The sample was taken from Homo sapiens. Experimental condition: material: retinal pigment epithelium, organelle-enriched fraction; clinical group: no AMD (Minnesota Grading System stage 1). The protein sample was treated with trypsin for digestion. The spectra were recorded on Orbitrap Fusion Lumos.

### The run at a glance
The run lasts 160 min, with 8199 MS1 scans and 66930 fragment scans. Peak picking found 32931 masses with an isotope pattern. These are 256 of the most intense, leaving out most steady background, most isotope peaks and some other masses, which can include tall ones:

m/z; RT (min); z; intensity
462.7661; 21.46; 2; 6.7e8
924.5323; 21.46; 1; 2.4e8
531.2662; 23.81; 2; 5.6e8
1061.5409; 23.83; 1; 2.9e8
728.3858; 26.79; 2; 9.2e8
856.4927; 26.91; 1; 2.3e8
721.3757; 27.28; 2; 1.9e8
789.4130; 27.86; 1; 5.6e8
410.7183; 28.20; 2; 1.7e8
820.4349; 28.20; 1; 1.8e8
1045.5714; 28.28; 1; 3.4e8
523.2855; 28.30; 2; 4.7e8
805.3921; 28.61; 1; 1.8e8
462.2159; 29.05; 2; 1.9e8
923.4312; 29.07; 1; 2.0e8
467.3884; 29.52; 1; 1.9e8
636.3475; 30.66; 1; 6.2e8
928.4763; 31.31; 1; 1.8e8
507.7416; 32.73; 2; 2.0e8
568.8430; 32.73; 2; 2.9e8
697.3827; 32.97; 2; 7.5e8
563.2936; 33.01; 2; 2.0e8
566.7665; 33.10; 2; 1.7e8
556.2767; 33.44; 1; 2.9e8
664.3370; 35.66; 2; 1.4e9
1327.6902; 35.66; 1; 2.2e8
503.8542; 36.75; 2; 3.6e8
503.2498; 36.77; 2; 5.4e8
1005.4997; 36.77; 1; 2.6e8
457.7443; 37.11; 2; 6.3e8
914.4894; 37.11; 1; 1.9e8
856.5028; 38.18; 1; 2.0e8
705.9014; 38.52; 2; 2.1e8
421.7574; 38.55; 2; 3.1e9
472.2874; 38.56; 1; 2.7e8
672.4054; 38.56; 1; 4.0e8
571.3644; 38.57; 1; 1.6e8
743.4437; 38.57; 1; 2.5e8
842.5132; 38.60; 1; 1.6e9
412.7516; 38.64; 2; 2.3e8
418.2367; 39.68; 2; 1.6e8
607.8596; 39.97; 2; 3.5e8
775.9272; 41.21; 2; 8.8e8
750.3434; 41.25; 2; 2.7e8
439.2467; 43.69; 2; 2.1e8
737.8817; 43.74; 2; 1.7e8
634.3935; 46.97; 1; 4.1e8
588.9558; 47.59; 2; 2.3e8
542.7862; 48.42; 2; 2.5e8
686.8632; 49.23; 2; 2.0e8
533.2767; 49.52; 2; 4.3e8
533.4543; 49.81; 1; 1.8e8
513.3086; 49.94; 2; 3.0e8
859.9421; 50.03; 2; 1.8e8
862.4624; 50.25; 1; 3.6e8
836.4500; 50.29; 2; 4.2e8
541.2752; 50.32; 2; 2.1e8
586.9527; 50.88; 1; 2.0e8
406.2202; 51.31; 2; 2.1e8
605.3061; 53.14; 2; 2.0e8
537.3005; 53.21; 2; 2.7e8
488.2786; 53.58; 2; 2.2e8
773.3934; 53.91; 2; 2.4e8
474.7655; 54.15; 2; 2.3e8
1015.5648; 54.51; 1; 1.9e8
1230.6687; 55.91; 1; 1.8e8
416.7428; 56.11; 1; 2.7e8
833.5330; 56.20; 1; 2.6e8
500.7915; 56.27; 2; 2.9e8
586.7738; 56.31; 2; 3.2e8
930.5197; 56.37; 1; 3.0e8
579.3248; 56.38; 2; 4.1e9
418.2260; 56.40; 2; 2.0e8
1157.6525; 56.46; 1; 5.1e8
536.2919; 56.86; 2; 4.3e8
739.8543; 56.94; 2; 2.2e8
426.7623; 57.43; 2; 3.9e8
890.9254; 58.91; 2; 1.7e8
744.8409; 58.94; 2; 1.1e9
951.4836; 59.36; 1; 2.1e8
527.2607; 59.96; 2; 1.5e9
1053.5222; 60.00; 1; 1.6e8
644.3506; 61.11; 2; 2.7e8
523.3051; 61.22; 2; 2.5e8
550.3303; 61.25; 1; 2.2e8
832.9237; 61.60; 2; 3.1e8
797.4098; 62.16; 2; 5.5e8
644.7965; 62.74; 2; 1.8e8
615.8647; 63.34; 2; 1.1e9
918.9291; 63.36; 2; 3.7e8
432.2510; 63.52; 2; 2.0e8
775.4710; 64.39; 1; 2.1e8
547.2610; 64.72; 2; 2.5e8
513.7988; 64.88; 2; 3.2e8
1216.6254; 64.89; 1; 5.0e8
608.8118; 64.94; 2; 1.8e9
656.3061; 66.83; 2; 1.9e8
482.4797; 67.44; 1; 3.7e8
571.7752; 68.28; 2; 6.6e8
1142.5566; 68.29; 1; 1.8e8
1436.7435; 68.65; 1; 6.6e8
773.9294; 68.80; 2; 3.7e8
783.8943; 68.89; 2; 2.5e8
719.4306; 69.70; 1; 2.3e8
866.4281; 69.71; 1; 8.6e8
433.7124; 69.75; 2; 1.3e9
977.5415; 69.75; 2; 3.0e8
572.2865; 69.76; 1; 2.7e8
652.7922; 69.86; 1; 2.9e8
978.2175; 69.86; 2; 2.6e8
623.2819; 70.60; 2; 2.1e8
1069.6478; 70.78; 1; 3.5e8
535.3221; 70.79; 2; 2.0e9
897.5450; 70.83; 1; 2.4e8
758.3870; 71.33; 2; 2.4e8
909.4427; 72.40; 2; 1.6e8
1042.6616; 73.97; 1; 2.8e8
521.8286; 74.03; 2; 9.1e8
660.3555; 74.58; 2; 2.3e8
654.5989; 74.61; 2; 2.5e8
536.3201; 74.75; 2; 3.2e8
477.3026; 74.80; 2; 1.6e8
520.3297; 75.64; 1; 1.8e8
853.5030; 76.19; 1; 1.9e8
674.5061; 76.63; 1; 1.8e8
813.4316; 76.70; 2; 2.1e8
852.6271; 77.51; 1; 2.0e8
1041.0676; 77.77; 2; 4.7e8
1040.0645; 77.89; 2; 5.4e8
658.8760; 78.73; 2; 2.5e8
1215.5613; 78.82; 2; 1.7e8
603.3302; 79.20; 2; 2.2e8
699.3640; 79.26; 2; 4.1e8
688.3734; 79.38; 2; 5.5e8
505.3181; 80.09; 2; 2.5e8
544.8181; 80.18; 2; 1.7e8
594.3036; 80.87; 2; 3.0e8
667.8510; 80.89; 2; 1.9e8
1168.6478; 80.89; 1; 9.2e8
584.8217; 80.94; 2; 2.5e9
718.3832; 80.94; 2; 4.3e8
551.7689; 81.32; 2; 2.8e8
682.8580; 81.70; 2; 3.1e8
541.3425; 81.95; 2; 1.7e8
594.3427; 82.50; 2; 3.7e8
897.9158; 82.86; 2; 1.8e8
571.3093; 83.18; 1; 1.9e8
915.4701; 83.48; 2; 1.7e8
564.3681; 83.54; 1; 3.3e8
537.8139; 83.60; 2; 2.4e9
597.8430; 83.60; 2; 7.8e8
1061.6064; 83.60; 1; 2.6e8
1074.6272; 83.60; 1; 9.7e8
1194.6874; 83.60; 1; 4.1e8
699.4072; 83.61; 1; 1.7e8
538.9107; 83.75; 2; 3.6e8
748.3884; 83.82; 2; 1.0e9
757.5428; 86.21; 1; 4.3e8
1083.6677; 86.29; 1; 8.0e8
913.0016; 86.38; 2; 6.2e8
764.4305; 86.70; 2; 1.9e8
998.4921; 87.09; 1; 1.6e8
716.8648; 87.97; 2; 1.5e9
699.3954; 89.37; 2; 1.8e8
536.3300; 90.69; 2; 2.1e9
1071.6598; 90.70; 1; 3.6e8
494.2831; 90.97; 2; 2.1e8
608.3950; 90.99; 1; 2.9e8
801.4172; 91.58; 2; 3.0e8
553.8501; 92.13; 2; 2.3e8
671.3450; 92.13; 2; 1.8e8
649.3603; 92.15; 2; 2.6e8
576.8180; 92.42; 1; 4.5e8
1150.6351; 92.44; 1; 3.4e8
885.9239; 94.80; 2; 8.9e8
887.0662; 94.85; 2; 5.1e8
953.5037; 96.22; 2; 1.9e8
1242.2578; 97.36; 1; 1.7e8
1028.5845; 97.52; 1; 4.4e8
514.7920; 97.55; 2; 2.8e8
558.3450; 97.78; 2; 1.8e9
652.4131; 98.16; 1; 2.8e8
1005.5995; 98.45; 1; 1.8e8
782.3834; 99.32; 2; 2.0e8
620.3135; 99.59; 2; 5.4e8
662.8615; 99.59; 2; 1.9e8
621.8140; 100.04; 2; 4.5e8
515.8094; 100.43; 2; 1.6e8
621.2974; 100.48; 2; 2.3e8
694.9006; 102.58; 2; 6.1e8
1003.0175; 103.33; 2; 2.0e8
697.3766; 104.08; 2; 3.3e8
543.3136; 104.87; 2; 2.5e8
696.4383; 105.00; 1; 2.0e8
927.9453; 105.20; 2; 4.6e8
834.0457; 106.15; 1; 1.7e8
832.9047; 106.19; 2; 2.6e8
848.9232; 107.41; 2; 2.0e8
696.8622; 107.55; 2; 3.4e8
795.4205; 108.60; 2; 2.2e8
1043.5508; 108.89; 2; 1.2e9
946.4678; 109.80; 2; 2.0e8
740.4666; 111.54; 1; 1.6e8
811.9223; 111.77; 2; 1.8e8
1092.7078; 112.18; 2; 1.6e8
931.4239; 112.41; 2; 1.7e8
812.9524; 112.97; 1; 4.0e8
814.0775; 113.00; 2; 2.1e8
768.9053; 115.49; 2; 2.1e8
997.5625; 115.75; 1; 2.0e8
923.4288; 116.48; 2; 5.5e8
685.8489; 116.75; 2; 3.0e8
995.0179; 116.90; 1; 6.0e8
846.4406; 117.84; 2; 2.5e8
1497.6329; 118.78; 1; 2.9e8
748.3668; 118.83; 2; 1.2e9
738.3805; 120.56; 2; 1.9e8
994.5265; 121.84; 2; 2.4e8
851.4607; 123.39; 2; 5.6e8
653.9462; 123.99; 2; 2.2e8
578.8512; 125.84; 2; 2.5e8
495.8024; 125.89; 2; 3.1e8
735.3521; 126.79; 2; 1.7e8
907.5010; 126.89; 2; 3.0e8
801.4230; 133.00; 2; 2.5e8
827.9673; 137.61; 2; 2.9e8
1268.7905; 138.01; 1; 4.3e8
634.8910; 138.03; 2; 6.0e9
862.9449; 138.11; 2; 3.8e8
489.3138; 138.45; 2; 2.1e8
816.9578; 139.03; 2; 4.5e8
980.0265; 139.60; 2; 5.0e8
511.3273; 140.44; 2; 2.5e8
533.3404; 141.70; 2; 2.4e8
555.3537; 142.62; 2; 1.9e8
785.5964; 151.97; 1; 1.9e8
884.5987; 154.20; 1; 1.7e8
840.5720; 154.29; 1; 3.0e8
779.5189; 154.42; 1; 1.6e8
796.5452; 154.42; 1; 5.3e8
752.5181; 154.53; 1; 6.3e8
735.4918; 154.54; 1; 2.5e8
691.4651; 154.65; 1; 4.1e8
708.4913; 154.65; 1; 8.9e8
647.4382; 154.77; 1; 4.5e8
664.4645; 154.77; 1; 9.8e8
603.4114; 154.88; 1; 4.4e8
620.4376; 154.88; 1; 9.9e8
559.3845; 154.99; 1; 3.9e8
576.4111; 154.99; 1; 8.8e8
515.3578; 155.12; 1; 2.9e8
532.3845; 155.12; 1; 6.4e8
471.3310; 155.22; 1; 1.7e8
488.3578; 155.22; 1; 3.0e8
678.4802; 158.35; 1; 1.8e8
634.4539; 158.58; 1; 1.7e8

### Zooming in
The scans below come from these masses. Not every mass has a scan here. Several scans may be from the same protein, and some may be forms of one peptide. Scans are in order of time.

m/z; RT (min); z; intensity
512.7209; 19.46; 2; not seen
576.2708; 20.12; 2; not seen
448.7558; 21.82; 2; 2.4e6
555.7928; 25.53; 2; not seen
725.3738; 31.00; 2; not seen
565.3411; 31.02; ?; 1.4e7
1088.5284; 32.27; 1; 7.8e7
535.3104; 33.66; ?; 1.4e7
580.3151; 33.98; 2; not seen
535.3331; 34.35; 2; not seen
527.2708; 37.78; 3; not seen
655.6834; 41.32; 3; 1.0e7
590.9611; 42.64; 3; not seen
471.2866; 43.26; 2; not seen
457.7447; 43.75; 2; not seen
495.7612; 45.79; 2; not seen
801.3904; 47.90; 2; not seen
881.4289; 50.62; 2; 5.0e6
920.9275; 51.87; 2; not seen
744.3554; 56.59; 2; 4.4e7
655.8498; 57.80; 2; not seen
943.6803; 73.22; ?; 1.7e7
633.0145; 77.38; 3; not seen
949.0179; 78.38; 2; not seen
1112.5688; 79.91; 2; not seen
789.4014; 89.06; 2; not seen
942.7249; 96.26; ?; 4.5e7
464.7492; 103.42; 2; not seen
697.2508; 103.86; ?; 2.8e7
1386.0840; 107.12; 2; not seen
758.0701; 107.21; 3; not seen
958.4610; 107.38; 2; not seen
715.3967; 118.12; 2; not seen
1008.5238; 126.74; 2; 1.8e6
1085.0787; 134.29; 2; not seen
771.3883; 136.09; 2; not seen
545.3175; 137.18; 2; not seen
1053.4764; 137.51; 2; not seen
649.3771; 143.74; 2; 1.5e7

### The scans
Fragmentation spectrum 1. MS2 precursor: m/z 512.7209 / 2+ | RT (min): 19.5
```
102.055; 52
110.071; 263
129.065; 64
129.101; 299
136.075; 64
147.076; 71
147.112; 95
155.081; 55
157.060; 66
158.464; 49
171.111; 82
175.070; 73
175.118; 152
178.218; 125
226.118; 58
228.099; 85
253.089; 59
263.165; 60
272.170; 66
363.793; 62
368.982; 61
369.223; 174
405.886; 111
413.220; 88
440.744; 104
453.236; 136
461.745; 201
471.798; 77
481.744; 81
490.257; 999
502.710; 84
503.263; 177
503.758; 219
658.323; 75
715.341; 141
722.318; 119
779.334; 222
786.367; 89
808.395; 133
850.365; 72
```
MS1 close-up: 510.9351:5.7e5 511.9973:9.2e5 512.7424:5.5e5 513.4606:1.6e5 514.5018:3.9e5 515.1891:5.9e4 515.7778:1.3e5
Likeliest peptide: SSAGGEDM(+15.99)VR
Match probability: 0.90
Annotation: 102.055 imm E, 147.076 a2, 157.060 b2-H2O, 175.070 b2, 175.118 y1, 228.099 b3-H2O, 722.318 y6, 779.334 y7, 786.367 y8-CH4SO, 850.365 y8

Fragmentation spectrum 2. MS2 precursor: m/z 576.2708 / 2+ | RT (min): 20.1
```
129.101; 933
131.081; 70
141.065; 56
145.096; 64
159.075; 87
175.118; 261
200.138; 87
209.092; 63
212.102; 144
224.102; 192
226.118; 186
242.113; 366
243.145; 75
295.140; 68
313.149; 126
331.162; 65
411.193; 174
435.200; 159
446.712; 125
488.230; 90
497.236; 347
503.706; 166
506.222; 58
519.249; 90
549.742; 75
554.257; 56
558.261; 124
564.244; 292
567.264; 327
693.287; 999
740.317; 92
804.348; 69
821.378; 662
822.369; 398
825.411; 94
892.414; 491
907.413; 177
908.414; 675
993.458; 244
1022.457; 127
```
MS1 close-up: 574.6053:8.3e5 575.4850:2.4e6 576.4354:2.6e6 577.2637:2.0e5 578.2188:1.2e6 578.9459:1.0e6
Likeliest peptide: GTTAKEEMER
Match probability: 0.99
Annotation: 131.081 a2, 141.065 b2-H2O, 159.075 b2, 175.118 y1, 200.138 internal AK, 242.113 b3-H2O, 313.149 b4-H2O, 331.162 b4, 411.193 y6 2+, 435.200 y3, 446.712 y7 2+, 488.230 y8-H2O 2+, 497.236 y8 2+, 564.244 y4, 567.264 p-H2O 2+, 693.287 y5, 804.348 y6-NH3, 821.378 y6, 892.414 y7, 993.458 y8

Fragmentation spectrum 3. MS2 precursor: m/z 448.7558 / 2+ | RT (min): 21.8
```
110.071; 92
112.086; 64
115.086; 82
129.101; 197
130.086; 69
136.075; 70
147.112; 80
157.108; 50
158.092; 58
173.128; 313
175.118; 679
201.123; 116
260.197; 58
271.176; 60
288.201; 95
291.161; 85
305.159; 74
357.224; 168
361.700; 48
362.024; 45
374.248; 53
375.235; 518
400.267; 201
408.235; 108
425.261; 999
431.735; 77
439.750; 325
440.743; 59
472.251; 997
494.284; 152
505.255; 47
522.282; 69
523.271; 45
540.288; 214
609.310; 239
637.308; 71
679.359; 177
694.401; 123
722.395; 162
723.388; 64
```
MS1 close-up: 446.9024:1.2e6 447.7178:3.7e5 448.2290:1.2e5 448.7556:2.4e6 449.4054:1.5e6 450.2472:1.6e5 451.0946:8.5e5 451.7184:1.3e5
Likeliest peptide: SLRDHLR
Match probability: 0.98
Annotation: 110.071 imm H, 112.086 imm R-NH3, 157.108 y1-H2O, 158.092 y1-NH3, 173.128 a2, 175.118 y1, 201.123 b2, 271.176 y2-NH3, 288.201 y2, 305.159 b5 2+, 357.224 b3, 361.700 b6 2+, 408.235 y3-NH3, 425.261 y3, 439.750 p-H2O 2+, 472.251 b4, 522.282 y4-H2O, 540.288 y4, 609.310 b5, 679.359 y5-NH3, 694.401 a6, 722.395 b6

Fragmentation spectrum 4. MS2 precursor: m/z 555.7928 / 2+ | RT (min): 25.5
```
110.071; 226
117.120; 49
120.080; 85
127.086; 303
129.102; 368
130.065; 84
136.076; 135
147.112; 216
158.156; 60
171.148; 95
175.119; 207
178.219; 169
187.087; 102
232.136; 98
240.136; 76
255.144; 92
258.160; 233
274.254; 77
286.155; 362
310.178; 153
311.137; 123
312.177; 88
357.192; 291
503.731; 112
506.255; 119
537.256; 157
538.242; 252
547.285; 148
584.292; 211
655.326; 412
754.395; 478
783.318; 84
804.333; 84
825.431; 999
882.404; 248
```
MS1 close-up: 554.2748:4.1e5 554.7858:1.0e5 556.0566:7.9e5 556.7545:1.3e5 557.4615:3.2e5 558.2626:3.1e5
Likeliest peptide: VWAVASQHGR
Match probability: 0.99
Annotation: 110.071 imm H, 175.119 y1, 258.160 a2, 286.155 b2, 357.192 b3, 506.255 y9 2+, 547.285 p-NH3 2+, 584.292 y5, 655.326 y6, 754.395 y7, 825.431 y8

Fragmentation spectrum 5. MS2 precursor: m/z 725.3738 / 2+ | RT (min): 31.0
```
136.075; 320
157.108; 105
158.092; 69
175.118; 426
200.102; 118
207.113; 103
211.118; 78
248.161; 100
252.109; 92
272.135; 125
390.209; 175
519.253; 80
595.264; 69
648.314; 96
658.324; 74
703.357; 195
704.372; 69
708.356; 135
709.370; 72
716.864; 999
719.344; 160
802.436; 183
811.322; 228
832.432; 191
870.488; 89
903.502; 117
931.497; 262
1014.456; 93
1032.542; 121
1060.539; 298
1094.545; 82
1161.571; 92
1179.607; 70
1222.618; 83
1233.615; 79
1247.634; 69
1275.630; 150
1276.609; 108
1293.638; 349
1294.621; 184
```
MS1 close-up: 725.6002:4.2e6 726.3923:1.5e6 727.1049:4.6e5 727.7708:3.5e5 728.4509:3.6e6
Likeliest peptide: RAQYEALVETNR
Match probability: 0.99
Annotation: 136.075 imm Y, 157.108 y1-H2O, 158.092 y1-NH3, 175.118 y1, 200.102 internal AQ, 211.118 b2-NH3, 272.135 y2-NH3, 390.209 y3, 519.253 y4, 648.314 b5, 716.864 p-NH3 2+, 719.344 b6, 802.436 y7, 832.432 b7, 903.502 a8, 931.497 b8, 1032.542 a9, 1060.539 b9, 1094.545 y9, 1161.571 b10, 1222.618 y10, 1247.634 a11, 1275.630 b11, 1276.609 y11-NH3, 1293.638 y11

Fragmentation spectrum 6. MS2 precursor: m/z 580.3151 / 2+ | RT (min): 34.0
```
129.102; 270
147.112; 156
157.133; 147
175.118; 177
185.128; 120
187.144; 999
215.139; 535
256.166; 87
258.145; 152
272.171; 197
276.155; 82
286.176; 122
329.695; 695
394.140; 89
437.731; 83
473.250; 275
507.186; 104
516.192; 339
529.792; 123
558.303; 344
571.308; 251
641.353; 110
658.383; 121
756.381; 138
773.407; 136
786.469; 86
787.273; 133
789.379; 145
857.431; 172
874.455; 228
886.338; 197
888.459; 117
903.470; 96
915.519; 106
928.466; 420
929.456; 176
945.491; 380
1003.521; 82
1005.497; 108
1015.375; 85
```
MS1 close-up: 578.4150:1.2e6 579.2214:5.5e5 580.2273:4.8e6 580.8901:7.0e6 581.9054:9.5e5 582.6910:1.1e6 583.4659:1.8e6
Likeliest peptide: TLATDVMRPR
Match probability: 0.99
Annotation: 157.133 internal LA-CO, 175.118 y1, 185.128 internal LA, 187.144 a2, 215.139 b2, 272.171 y2, 286.176 b3, 329.695 y5 2+, 437.731 y7 2+, 473.250 y8 2+, 529.792 y9 2+, 571.308 p-H2O 2+, 641.353 y5-NH3, 658.383 y5, 756.381 y6-NH3, 773.407 y6, 857.431 y7-NH3, 874.455 y7, 888.459 b8, 928.466 y8-NH3, 945.491 y8

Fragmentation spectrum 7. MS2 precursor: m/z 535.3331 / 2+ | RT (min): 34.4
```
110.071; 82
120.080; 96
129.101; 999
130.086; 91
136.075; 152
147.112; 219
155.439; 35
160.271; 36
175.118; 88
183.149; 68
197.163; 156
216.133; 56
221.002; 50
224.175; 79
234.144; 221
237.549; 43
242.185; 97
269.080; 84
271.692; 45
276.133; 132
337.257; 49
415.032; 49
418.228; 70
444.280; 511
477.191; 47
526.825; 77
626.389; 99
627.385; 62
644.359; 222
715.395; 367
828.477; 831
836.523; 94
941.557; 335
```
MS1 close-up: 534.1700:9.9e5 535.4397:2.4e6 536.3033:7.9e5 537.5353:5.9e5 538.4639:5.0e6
Likeliest peptide: KLLAAEPLSK
Match probability: 0.99
Annotation: 129.101 y1-H2O, 130.086 y1-NH3, 147.112 y1, 216.133 y2-H2O, 224.175 b2-H2O, 234.144 y2, 242.185 b2, 337.257 b3-H2O, 444.280 y4, 626.389 b6, 644.359 y6, 715.395 y7, 828.477 y8, 836.523 b8, 941.557 y9

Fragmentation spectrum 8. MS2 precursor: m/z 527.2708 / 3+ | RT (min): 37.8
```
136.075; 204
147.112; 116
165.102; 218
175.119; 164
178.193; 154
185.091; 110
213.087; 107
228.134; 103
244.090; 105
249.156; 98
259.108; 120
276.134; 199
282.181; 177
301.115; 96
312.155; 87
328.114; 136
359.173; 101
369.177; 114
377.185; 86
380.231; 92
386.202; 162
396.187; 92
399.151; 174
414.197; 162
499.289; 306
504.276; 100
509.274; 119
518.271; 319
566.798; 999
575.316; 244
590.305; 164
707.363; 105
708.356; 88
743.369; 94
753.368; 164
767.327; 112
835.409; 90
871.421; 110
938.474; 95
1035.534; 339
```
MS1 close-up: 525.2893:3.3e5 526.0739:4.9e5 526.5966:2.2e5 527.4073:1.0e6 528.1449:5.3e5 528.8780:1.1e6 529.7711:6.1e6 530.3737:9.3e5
Likeliest peptide: FQTAPPGKYPNGFR
Match probability: 0.99
Annotation: 136.075 imm Y, 175.119 y1, 259.108 b2-NH3, 276.134 b2, 359.173 b3-H2O, 377.185 b3, 380.231 internal PPGK, 518.271 y9 2+, 566.798 y10 2+, 590.305 y5, 708.356 y13-NH3 2+, 753.368 y6, 938.474 y8, 1035.534 y9
Likely also present: ERESLQQMAEVTR (3+, m/z 526.26): 504.276 y4, 575.316 y5, 743.369 b6, 871.421 b7

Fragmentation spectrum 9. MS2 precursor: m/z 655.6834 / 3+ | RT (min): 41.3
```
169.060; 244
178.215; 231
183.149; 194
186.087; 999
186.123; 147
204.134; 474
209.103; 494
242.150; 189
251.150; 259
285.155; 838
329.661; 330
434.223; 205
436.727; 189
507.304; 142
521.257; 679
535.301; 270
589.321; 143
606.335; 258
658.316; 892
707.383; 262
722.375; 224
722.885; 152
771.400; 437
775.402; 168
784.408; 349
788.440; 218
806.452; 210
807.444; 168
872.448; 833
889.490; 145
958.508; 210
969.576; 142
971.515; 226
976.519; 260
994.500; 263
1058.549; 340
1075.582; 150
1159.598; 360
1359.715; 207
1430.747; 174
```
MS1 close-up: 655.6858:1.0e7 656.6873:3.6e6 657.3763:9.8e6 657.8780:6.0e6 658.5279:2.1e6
Likeliest peptide: ANVIHATVTSVTLHSTEGK
Match probability: 0.99
Annotation: 169.060 b2-NH3, 186.087 b2, 186.123 y2-H2O, 204.134 y2, 209.103 y4-NH3 2+, 251.150 internal IH, 285.155 b3, 329.661 y6 2+, 434.223 y4, 436.727 y8 2+, 507.304 a5, 521.257 y5, 535.301 b5, 606.335 b6, 658.316 y6, 707.383 b7, 771.400 y7, 775.402 y15-H2O 2+, 784.408 y15 2+, 788.440 b8-H2O, 806.452 b8, 872.448 y8, 889.490 b9-H2O, 971.515 y9, 976.519 b10-H2O, 1058.549 y10, 1075.582 b11-H2O, 1159.598 y11, 1359.715 y13, 1430.747 y14

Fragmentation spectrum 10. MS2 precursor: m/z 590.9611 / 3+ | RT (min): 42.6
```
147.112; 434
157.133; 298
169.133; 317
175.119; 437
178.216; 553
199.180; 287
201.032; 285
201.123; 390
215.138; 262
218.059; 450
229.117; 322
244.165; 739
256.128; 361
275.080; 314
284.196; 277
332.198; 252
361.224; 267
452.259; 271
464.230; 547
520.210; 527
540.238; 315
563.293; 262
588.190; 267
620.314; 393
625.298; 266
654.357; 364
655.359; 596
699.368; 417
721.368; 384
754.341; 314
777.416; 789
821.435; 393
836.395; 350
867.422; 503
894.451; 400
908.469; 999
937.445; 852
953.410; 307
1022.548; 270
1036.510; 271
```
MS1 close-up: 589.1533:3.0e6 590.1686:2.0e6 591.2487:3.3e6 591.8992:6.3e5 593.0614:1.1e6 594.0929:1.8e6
Likeliest peptide: GC(+57.02)GVVEFKDEEFVKK
Match probability: 0.90
Annotation: 147.112 y1, 218.059 b2, 275.080 b3, 699.368 y11 2+, 777.416 y13 2+, 894.451 y7, 1022.548 y8
Likely also present: EKNLLHVTDTGVGMTR (3+, m/z 590.98): 175.119 y1, 464.230 y4, 563.293 y5, 620.314 y6, 721.368 y7, 836.395 y8, 937.445 y9, 1036.510 y10

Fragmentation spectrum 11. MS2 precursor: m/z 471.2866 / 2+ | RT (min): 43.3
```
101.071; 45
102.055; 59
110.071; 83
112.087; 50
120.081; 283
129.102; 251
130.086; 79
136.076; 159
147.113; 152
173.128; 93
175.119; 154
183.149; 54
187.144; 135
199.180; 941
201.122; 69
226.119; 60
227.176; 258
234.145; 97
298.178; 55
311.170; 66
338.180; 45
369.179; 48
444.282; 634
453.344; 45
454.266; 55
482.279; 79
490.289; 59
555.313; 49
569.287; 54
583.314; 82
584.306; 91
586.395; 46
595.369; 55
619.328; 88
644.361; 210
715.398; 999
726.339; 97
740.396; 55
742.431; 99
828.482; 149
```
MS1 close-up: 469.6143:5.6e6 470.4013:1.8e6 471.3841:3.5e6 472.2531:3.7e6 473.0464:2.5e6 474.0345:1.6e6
Against scan 7, this peptide measures about 128.09 Da lighter. Shared peaks include that scan's y1, y2, y4, y6, y7 and y8.
Likeliest peptide: LLAAEPLSK
Match probability: 0.99
Annotation: 102.055 imm E, 129.102 y1-H2O, 130.086 y1-NH3, 147.113 y1, 173.128 internal LS-CO, 199.180 a2, 201.122 internal LS, 227.176 b2, 234.145 y2, 298.178 internal PLS, 369.179 internal AAEP, 444.282 y4, 555.313 y5-H2O, 644.361 y6, 715.398 y7, 828.482 y8

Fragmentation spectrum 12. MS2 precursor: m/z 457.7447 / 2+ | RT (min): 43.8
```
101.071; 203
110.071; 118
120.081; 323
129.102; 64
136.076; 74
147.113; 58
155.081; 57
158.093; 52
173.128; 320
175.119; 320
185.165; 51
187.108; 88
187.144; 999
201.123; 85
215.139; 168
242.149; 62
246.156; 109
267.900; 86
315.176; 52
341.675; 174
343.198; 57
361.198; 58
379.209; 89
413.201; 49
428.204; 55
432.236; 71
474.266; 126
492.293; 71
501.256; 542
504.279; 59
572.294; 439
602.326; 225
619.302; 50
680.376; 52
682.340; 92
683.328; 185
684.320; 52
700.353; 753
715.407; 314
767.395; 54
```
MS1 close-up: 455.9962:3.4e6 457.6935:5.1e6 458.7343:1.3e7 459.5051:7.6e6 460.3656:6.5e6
Likeliest peptide: no peptide assigned

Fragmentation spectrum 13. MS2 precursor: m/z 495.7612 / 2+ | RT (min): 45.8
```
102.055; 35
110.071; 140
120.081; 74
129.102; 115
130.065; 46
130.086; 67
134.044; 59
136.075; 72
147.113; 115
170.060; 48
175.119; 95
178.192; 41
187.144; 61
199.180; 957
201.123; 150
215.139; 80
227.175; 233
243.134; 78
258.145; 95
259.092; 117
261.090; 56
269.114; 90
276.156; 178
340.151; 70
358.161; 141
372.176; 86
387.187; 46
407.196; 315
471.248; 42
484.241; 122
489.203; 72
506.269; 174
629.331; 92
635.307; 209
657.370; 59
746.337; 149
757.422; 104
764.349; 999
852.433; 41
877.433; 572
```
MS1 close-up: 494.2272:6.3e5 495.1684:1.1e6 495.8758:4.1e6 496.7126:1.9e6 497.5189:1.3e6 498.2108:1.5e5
Likeliest peptide: ILEEVMEK
Match probability: 0.99
Annotation: 102.055 imm E, 129.102 y1-H2O, 130.086 y1-NH3, 147.113 y1, 199.180 a2, 215.139 internal LE-CO, 227.175 b2, 243.134 internal LE, 258.145 y2-H2O, 259.092 internal EE, 261.090 internal ME, 276.156 y2, 340.151 internal EEV-H2O, 358.161 internal EEV, 372.176 internal LEE, 407.196 y3, 471.248 internal LEEV, 489.203 internal EEVM, 506.269 y4, 635.307 y5, 746.337 y6-H2O, 764.349 y6, 877.433 y7

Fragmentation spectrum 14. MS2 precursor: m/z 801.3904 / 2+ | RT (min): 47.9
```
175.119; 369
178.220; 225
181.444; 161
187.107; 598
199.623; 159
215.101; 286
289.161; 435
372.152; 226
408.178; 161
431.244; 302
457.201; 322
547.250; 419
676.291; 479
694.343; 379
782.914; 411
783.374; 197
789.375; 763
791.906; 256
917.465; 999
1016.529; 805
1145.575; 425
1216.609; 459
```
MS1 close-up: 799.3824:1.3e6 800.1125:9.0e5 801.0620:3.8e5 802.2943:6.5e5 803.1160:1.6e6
Likeliest peptide: DVGNAEVKLEEENR
Match probability: 0.99
Annotation: 175.119 y1, 187.107 a2, 215.101 b2, 289.161 y2, 372.152 internal GNAE, 457.201 b5, 547.250 y4, 676.291 y5, 694.343 y12 2+, 789.375 y6, 917.465 y7, 1016.529 y8, 1145.575 y9, 1216.609 y10

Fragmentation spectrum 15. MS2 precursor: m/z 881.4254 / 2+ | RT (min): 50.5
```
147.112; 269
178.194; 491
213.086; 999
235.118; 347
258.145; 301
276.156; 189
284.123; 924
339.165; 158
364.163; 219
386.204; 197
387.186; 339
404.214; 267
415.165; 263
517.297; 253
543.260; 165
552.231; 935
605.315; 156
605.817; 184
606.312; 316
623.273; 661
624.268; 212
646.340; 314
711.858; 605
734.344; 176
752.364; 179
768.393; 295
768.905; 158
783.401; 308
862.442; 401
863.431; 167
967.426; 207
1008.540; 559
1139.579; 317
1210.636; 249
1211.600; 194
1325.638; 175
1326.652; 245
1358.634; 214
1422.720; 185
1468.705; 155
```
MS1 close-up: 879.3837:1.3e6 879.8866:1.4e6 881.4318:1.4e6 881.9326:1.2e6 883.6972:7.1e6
Likeliest peptide: (-17.03)-QDLPDAMKPHEIQEK
Match probability: 0.99
Annotation: 147.112 y1, 213.086 internal PD, 235.118 internal PH, 258.145 y2-H2O, 276.156 y2, 284.123 internal PDA, 364.163 internal PHE, 386.204 y3-H2O, 387.186 y3-NH3, 404.214 y3, 415.165 internal PDAM, 517.297 y4, 543.260 internal PDAMK, 552.231 b5, 605.817 y10 2+, 623.273 b6, 646.340 y5, 711.858 y12 2+, 734.344 internal PHEIQE, 768.393 y13 2+, 783.401 y6, 862.442 y7-H2O, 863.431 y7-NH3, 1008.540 y8, 1139.579 y9, 1210.636 y10, 1325.638 y11, 1326.652 y11 M+1, 1358.634 b12, 1422.720 y12, 1468.705 b13-H2O

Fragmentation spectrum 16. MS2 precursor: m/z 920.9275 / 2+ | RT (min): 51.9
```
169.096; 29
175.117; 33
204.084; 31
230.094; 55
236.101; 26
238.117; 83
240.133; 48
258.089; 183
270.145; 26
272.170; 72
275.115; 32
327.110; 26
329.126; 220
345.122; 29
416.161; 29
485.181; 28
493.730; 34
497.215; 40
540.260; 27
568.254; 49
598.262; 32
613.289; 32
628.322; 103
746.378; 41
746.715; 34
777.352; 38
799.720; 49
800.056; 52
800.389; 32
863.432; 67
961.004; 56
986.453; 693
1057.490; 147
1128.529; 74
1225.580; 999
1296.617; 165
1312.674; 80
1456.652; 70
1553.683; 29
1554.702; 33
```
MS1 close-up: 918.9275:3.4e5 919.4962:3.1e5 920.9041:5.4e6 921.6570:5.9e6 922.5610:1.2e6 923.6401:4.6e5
Likeliest peptide: ISSPC(+57.02)APAAPC(+57.02)TPC(+57.02)VPR
Match probability: 0.99
Annotation: 169.096 internal AP, 175.117 y1, 230.094 internal PC(+57.02)-CO, 240.133 internal APA, 258.089 internal PC(+57.02), 270.145 b3-H2O, 272.170 y2, 327.110 internal SPC(+57.02)-H2O, 329.126 internal PC(+57.02)A, 345.122 internal SPC(+57.02), 416.161 internal SPC(+57.02)A, 493.730 y8 2+, 497.215 internal PC(+57.02)APA, 568.254 internal PC(+57.02)APAA, 598.262 b6-H2O, 613.289 y11 2+, 628.322 y5, 777.352 y14 2+, 986.453 y8, 1057.490 y9, 1128.529 y10, 1225.580 y11, 1296.617 y12, 1456.652 y13, 1553.683 y14

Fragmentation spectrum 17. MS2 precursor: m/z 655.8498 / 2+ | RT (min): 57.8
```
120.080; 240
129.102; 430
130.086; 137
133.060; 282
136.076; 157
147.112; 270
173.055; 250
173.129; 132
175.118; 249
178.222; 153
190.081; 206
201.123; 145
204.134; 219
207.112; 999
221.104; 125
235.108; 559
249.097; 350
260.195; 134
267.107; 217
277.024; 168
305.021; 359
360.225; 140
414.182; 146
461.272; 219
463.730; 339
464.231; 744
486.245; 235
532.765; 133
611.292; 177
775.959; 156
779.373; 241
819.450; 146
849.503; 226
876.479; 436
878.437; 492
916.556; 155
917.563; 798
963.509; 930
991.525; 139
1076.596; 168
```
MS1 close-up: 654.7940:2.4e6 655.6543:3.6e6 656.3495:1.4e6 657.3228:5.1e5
Likeliest peptide: SFISGGSTITGVGK
Match probability: 0.99
Annotation: 120.080 imm F, 129.102 y1-H2O, 130.086 y1-NH3, 147.112 y1, 204.134 y2, 207.112 a2, 235.108 b2, 360.225 y4, 461.272 y5, 819.450 y9, 876.479 y10, 963.509 y11, 1076.596 y12

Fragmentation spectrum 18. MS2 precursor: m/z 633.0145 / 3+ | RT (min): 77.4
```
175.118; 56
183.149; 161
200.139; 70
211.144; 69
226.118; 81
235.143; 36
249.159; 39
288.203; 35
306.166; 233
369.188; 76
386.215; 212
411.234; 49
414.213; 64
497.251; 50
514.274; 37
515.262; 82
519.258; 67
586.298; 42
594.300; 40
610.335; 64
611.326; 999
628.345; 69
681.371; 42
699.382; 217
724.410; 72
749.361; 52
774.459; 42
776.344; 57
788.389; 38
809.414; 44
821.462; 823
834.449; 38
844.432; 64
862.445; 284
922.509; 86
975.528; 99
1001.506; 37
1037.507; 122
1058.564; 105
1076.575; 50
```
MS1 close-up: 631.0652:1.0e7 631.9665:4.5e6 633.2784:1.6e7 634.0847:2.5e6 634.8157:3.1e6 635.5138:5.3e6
Likeliest peptide: IYHTIAYLTPLPQPNR
Match probability: 0.99
Annotation: 175.118 y1, 183.149 internal PL-CO, 211.144 internal PL, 226.118 internal PQ, 249.159 a2, 306.166 y5 2+, 369.188 y3-NH3, 386.215 y3, 411.234 y7 2+, 414.213 b3, 497.251 b4-H2O, 514.274 y4, 515.262 b4, 594.300 y5-NH3, 610.335 b5-H2O, 611.326 y5, 628.345 b5, 681.371 b6-H2O, 699.382 b6, 724.410 y6, 821.462 y7, 834.449 a7, 844.432 b7-H2O, 862.445 b7, 922.509 y8, 975.528 b8, 1058.564 b9-H2O, 1076.575 b9

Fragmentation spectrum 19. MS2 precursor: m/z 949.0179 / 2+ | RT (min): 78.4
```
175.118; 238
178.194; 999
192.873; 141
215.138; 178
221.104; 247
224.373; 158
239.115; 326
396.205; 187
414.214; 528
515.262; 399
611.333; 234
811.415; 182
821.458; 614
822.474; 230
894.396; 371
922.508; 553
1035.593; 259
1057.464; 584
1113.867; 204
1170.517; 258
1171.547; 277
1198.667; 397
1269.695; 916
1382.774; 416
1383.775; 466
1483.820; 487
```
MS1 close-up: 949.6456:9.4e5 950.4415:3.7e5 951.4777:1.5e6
The same neutral mass as scan 18, at another charge. Shared peaks include that scan's b3, b4, y1, y5, y7 and y8.
Likeliest peptide: IYHTIAYLTPLPQPNR
Match probability: 0.99
Annotation: 175.118 y1, 215.138 internal TI, 221.104 internal HT-H2O, 239.115 internal HT, 396.205 b3-H2O, 414.214 b3, 515.262 b4, 611.333 y5, 821.458 y7, 922.508 y8, 1035.593 y9, 1198.667 y10, 1269.695 y11, 1382.774 y12, 1383.775 b12, 1483.820 y13

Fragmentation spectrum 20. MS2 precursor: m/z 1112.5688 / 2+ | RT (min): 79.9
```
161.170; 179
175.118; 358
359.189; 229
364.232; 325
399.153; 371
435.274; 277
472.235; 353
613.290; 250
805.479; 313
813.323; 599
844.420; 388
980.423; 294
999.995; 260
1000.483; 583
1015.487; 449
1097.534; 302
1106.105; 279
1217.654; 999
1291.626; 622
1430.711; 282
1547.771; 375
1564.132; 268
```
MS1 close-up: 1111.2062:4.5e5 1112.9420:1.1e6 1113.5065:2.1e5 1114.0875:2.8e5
Likeliest peptide: ILHAELQQYLGNPQESLDR
Match probability: 0.90
Annotation: 175.118 y1, 364.232 b3, 435.274 b4, 844.420 y7, 1015.487 y9, 1291.626 y11, 1547.771 y13

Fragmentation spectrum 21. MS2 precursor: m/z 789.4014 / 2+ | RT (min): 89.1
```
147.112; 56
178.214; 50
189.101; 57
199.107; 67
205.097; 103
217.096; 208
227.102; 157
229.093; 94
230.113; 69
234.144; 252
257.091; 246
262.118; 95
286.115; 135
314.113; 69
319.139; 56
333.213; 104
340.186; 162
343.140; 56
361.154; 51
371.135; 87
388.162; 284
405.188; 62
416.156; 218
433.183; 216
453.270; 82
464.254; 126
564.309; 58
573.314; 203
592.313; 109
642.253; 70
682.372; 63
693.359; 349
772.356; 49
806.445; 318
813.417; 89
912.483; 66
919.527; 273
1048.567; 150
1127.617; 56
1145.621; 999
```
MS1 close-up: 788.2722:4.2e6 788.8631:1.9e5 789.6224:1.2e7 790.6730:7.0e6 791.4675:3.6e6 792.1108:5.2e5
Likeliest peptide: FGGGNPELLTQMVSK
Match probability: 0.99
Annotation: 147.112 y1, 199.107 internal PE-CO, 205.097 b2, 227.102 internal PE, 229.093 internal GGN, 230.113 internal TQ, 234.144 y2, 262.118 b3, 286.115 internal GGGN, 319.139 b4, 333.213 y3, 340.186 internal PEL, 343.140 internal TQM-H2O, 361.154 internal TQM, 405.188 a5, 416.156 b5-NH3, 433.183 b5, 453.270 internal PELL, 464.254 y4, 564.309 y10-H2O 2+, 573.314 y10 2+, 592.313 y5, 642.253 b7-NH3, 682.372 internal PELLTQ, 693.359 y6, 772.356 b8, 806.445 y7, 919.527 y8, 1048.567 y9, 1127.617 y10-H2O, 1145.621 y10

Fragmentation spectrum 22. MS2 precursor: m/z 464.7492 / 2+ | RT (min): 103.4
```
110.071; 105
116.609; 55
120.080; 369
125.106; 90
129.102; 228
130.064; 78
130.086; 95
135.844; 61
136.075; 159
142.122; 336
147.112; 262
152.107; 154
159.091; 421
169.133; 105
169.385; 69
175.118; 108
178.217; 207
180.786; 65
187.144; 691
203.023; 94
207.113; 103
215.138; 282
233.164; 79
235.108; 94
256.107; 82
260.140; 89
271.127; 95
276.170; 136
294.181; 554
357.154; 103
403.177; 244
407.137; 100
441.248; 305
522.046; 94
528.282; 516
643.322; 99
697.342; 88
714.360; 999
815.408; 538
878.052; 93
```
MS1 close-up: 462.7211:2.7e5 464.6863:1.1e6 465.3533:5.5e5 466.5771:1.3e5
Likeliest peptide: LTWSFFK
Match probability: 0.99
Annotation: 120.080 imm F, 129.102 y1-H2O, 130.086 y1-NH3, 147.112 y1, 159.091 imm W, 187.144 a2, 207.113 internal SF-CO, 215.138 b2, 235.108 internal SF, 276.170 y2-H2O, 294.181 y2, 441.248 y3, 528.282 y4, 714.360 y5, 815.408 y6

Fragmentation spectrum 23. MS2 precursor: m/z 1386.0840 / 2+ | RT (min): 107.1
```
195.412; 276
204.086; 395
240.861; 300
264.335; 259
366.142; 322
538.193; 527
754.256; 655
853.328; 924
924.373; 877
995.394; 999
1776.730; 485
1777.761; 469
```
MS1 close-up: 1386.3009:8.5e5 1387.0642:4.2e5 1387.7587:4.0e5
Likeliest peptide: C(+39.99)WAHSEVAAPC(+57.02)ALENEDIC(+57.02)QWNK
Match probability: 0.35
Annotation: 538.193 b4, 754.256 b6, 853.328 b7, 924.373 b8, 995.394 b9

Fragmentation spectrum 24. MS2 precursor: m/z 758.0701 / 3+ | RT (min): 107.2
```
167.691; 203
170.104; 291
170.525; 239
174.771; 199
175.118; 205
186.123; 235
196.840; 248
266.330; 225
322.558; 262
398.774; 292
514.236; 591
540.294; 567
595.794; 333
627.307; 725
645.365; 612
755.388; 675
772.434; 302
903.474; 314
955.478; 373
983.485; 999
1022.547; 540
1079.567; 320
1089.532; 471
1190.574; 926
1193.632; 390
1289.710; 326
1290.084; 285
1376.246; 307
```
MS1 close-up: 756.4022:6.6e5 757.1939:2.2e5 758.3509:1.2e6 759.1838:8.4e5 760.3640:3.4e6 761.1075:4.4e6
Likeliest peptide: M(+15.99)GLVD(-18.01)QLVEPLGPGLKPPEER
Match probability: 0.30
Annotation: 175.118 y1, 514.236 b5, 540.294 y10 2+, 627.307 y5, 645.365 y12 2+, 755.388 b7, 983.485 b9, 1022.547 y9, 1079.567 y10, 1193.632 b11, 1289.710 y12

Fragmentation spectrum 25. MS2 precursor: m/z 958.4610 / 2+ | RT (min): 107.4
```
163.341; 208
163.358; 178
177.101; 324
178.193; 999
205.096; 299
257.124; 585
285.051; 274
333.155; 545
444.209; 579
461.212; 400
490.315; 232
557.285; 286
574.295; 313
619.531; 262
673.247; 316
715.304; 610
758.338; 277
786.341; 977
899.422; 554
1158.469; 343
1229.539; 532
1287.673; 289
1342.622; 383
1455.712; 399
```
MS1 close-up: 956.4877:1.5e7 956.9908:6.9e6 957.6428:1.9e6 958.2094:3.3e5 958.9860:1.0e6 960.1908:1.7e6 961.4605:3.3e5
Likeliest peptide: GFQQILAGEYDHLPEQA
Match probability: 0.90
Annotation: 177.101 a2, 205.096 b2, 333.155 b3, 444.209 y4, 461.212 b4, 557.285 y5, 574.295 b5, 1229.539 y11, 1342.622 y12, 1455.712 y13

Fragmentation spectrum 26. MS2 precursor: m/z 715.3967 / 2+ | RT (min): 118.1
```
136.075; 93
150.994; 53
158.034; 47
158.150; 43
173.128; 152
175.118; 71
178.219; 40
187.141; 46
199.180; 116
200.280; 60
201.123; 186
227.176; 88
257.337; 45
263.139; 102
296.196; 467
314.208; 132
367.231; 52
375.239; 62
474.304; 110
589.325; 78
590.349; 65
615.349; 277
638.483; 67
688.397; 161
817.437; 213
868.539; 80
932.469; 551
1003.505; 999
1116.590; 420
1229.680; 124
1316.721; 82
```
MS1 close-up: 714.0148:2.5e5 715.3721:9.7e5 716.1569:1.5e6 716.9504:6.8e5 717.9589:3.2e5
Likeliest peptide: LSLLADEVDVLSR
Match probability: 0.99
Annotation: 173.128 a2, 175.118 y1, 199.180 internal LL-CO, 201.123 b2, 227.176 internal LL, 296.196 b3-H2O, 314.208 b3, 375.239 y3, 474.304 y4, 589.325 y5, 615.349 y11 2+, 688.397 y6, 817.437 y7, 932.469 y8, 1003.505 y9, 1116.590 y10, 1229.680 y11, 1316.721 y12

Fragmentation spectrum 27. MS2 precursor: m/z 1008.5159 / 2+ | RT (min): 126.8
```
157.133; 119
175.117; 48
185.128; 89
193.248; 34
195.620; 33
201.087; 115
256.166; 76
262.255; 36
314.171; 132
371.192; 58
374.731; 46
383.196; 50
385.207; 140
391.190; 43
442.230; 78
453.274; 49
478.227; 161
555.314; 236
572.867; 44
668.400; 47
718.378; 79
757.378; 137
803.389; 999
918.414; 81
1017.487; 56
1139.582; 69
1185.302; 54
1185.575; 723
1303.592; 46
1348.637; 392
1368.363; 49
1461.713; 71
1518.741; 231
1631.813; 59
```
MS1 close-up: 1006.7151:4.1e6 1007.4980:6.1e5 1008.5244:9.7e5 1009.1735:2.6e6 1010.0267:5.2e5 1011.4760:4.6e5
Likeliest peptide: AIAELGIYPAVDPLDSTS(+27.99)R
Match probability: 0.50
Other possibilities: AIAELGIYPAVDPLDST(+27.99)SR, probability 0.25; AIAELGIYPAVDPLDS(+27.99)TSR, probability 0.15
Annotation, taking the likeliest candidate: 157.133 a2, 175.117 y1, 185.128 b2, 201.087 internal AE, 256.166 b3, 314.171 internal IAE, 371.192 internal AELG, 385.207 b4, 391.190 y3, 478.227 y4, 555.314 b6, 668.400 b7, 803.389 y7, 918.414 y8, 1017.487 y9, 1185.575 y11, 1348.637 y12, 1461.713 y13, 1518.741 y14, 1631.813 y15

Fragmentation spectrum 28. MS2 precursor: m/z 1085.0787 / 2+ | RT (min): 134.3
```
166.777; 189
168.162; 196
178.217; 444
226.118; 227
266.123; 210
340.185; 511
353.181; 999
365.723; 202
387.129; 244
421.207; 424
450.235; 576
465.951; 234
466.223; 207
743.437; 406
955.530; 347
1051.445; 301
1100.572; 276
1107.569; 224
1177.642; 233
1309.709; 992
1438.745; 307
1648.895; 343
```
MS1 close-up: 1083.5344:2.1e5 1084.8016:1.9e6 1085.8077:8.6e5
Likeliest peptide: (-17.03)-QLQPAPLEPLGSPDAGLGAAVGK
Match probability: 0.90
Annotation: 226.118 internal QP, 340.185 internal PLE, 353.181 b3, 450.235 b4, 743.437 y9, 955.530 y11, 1309.709 y15, 1438.745 y16, 1648.895 y18

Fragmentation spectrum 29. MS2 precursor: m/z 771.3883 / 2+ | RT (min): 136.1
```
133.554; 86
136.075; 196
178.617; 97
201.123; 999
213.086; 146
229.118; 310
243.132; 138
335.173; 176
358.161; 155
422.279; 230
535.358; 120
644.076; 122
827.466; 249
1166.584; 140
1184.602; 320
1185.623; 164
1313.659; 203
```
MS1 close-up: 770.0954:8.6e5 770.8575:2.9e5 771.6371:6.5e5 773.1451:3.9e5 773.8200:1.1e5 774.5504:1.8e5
Likeliest peptide: DLEEDLYELFKK
Match probability: 0.90
Annotation: 136.075 imm Y, 201.123 a2, 229.118 b2, 243.132 internal LE, 358.161 b3, 422.279 y3, 535.358 y4, 827.466 y6, 1184.602 y9, 1313.659 y10

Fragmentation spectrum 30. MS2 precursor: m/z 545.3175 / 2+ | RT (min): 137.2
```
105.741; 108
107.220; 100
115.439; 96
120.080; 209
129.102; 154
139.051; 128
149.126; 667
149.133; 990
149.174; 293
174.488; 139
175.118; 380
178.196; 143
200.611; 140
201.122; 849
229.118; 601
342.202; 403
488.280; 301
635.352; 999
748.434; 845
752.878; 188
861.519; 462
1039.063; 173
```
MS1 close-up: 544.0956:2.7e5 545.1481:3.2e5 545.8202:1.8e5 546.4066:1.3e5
Likeliest peptide: DLLLFLAER
Match probability: 0.99
Annotation: 120.080 imm F, 175.118 y1, 201.122 a2, 229.118 b2, 342.202 b3, 488.280 y4, 635.352 y5, 748.434 y6, 861.519 y7

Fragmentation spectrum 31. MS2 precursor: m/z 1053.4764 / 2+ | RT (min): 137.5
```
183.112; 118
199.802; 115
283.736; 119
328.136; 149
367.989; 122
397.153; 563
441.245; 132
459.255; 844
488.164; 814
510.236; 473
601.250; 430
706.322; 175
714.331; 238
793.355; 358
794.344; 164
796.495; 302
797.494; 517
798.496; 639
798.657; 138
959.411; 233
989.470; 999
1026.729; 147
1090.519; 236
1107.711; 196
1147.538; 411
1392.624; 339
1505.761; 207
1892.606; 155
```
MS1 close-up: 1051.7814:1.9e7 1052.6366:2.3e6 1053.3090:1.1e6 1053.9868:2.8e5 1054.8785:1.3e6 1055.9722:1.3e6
Likeliest peptide: C(+39.99)ALC(+57.02)LINMGTPVSSC(+57.02)PGGTK
Match probability: 0.70
Annotation: 328.136 b3, 441.245 y5-H2O, 459.255 y5, 488.164 b4, 601.250 b5, 706.322 y7, 714.331 b6, 793.355 y8, 959.411 b8, 989.470 y10, 1090.519 y11, 1147.538 y12, 1392.624 y14

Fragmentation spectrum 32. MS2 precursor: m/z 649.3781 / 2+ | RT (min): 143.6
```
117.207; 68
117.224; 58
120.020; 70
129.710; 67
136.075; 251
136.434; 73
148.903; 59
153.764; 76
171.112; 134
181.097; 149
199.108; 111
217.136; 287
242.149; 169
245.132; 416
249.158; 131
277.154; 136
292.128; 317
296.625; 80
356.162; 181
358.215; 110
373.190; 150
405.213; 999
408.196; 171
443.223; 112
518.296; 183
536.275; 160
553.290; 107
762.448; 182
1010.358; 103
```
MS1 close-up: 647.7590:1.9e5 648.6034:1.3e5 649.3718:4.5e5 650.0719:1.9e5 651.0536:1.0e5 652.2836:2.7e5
Likeliest peptide: IYQLLAKASYK
Match probability: 0.85
Annotation: 136.075 imm Y, 249.158 a2, 277.154 b2, 405.213 b3, 518.296 b4, 762.448 y7-H2O

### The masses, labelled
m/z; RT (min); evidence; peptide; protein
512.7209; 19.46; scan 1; SSAGGEDM(+15.99)VR; IMPG1
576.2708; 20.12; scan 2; GTTAKEEMER; SDHC
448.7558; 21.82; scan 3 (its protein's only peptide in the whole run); SLRDHLR; MOCS1 (rests on one peptide)
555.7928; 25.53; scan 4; VWAVASQHGR; SLC5A6
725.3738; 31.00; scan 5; RAQYEALVETNR; -
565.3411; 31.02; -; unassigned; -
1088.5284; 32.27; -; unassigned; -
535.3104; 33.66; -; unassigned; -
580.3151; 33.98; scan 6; TLATDVMRPR; CLCN4
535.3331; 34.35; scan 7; KLLAAEPLSK; COLGALT1
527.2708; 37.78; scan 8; FQTAPPGKYPNGFR; SLC25A20
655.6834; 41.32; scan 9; ANVIHATVTSVTLHSTEGK; PCYOX1L
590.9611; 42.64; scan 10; GC(+57.02)GVVEFKDEEFVKK; MYEF2
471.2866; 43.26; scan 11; LLAAEPLSK; COLGALT1
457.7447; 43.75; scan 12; unassigned; -
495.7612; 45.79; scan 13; ILEEVMEK; LNPK
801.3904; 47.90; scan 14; DVGNAEVKLEEENR; BCAP31
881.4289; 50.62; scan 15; (-17.03)-QDLPDAMKPHEIQEK; ARF6
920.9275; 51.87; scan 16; ISSPC(+57.02)APAAPC(+57.02)TPC(+57.02)VPR; -
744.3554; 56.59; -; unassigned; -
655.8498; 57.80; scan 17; SFISGGSTITGVGK; MET
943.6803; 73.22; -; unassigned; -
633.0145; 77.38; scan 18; IYHTIAYLTPLPQPNR; MGST1
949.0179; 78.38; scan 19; IYHTIAYLTPLPQPNR; MGST1
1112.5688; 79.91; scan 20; ILHAELQQYLGNPQESLDR; TRAPPC12
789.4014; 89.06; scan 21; FGGGNPELLTQMVSK; HADHA
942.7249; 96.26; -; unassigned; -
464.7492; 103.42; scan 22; LTWSFFK; RFT1
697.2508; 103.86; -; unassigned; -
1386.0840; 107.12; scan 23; C(+39.99)WAHSEVAAPC(+57.02)ALENEDIC(+57.02)QWNK (only a guess); PIGX, if the peptide is right
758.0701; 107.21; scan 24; M(+15.99)GLVD(-18.01)QLVEPLGPGLKPPEER (only a guess); HADHA, if the peptide is right
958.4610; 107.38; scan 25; GFQQILAGEYDHLPEQA; ATP5F1B
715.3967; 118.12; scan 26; LSLLADEVDVLSR; MTMR10
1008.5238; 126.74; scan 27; AIAELGIYPAVDPLDSTS(+27.99)R (site uncertain); ATP5F1B
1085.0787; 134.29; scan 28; (-17.03)-QLQPAPLEPLGSPDAGLGAAVGK; SNX4
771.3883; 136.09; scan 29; DLEEDLYELFKK; PI4K2A
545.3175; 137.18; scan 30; DLLLFLAER; CCDC22
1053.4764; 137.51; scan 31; C(+39.99)ALC(+57.02)LINMGTPVSSC(+57.02)PGGTK (uncertain); MIOS, if the peptide is right
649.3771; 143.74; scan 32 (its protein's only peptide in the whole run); IYQLLAKASYK; NCAPD2 (rests on one peptide)

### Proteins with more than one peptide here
- Scans 7 and 11: 2 peptides of Procollagen galactosyltransferase 1 (COLGALT1, Q8NBJ5). These scans cover residues 508-517 of its 622 residues.
- Scans 25 and 27: 2 peptides of ATP synthase F(1) complex subunit beta, mitochondrial (ATP5F1B, P06576). These scans cover residues 388-406 and 490-506 of its 529 residues.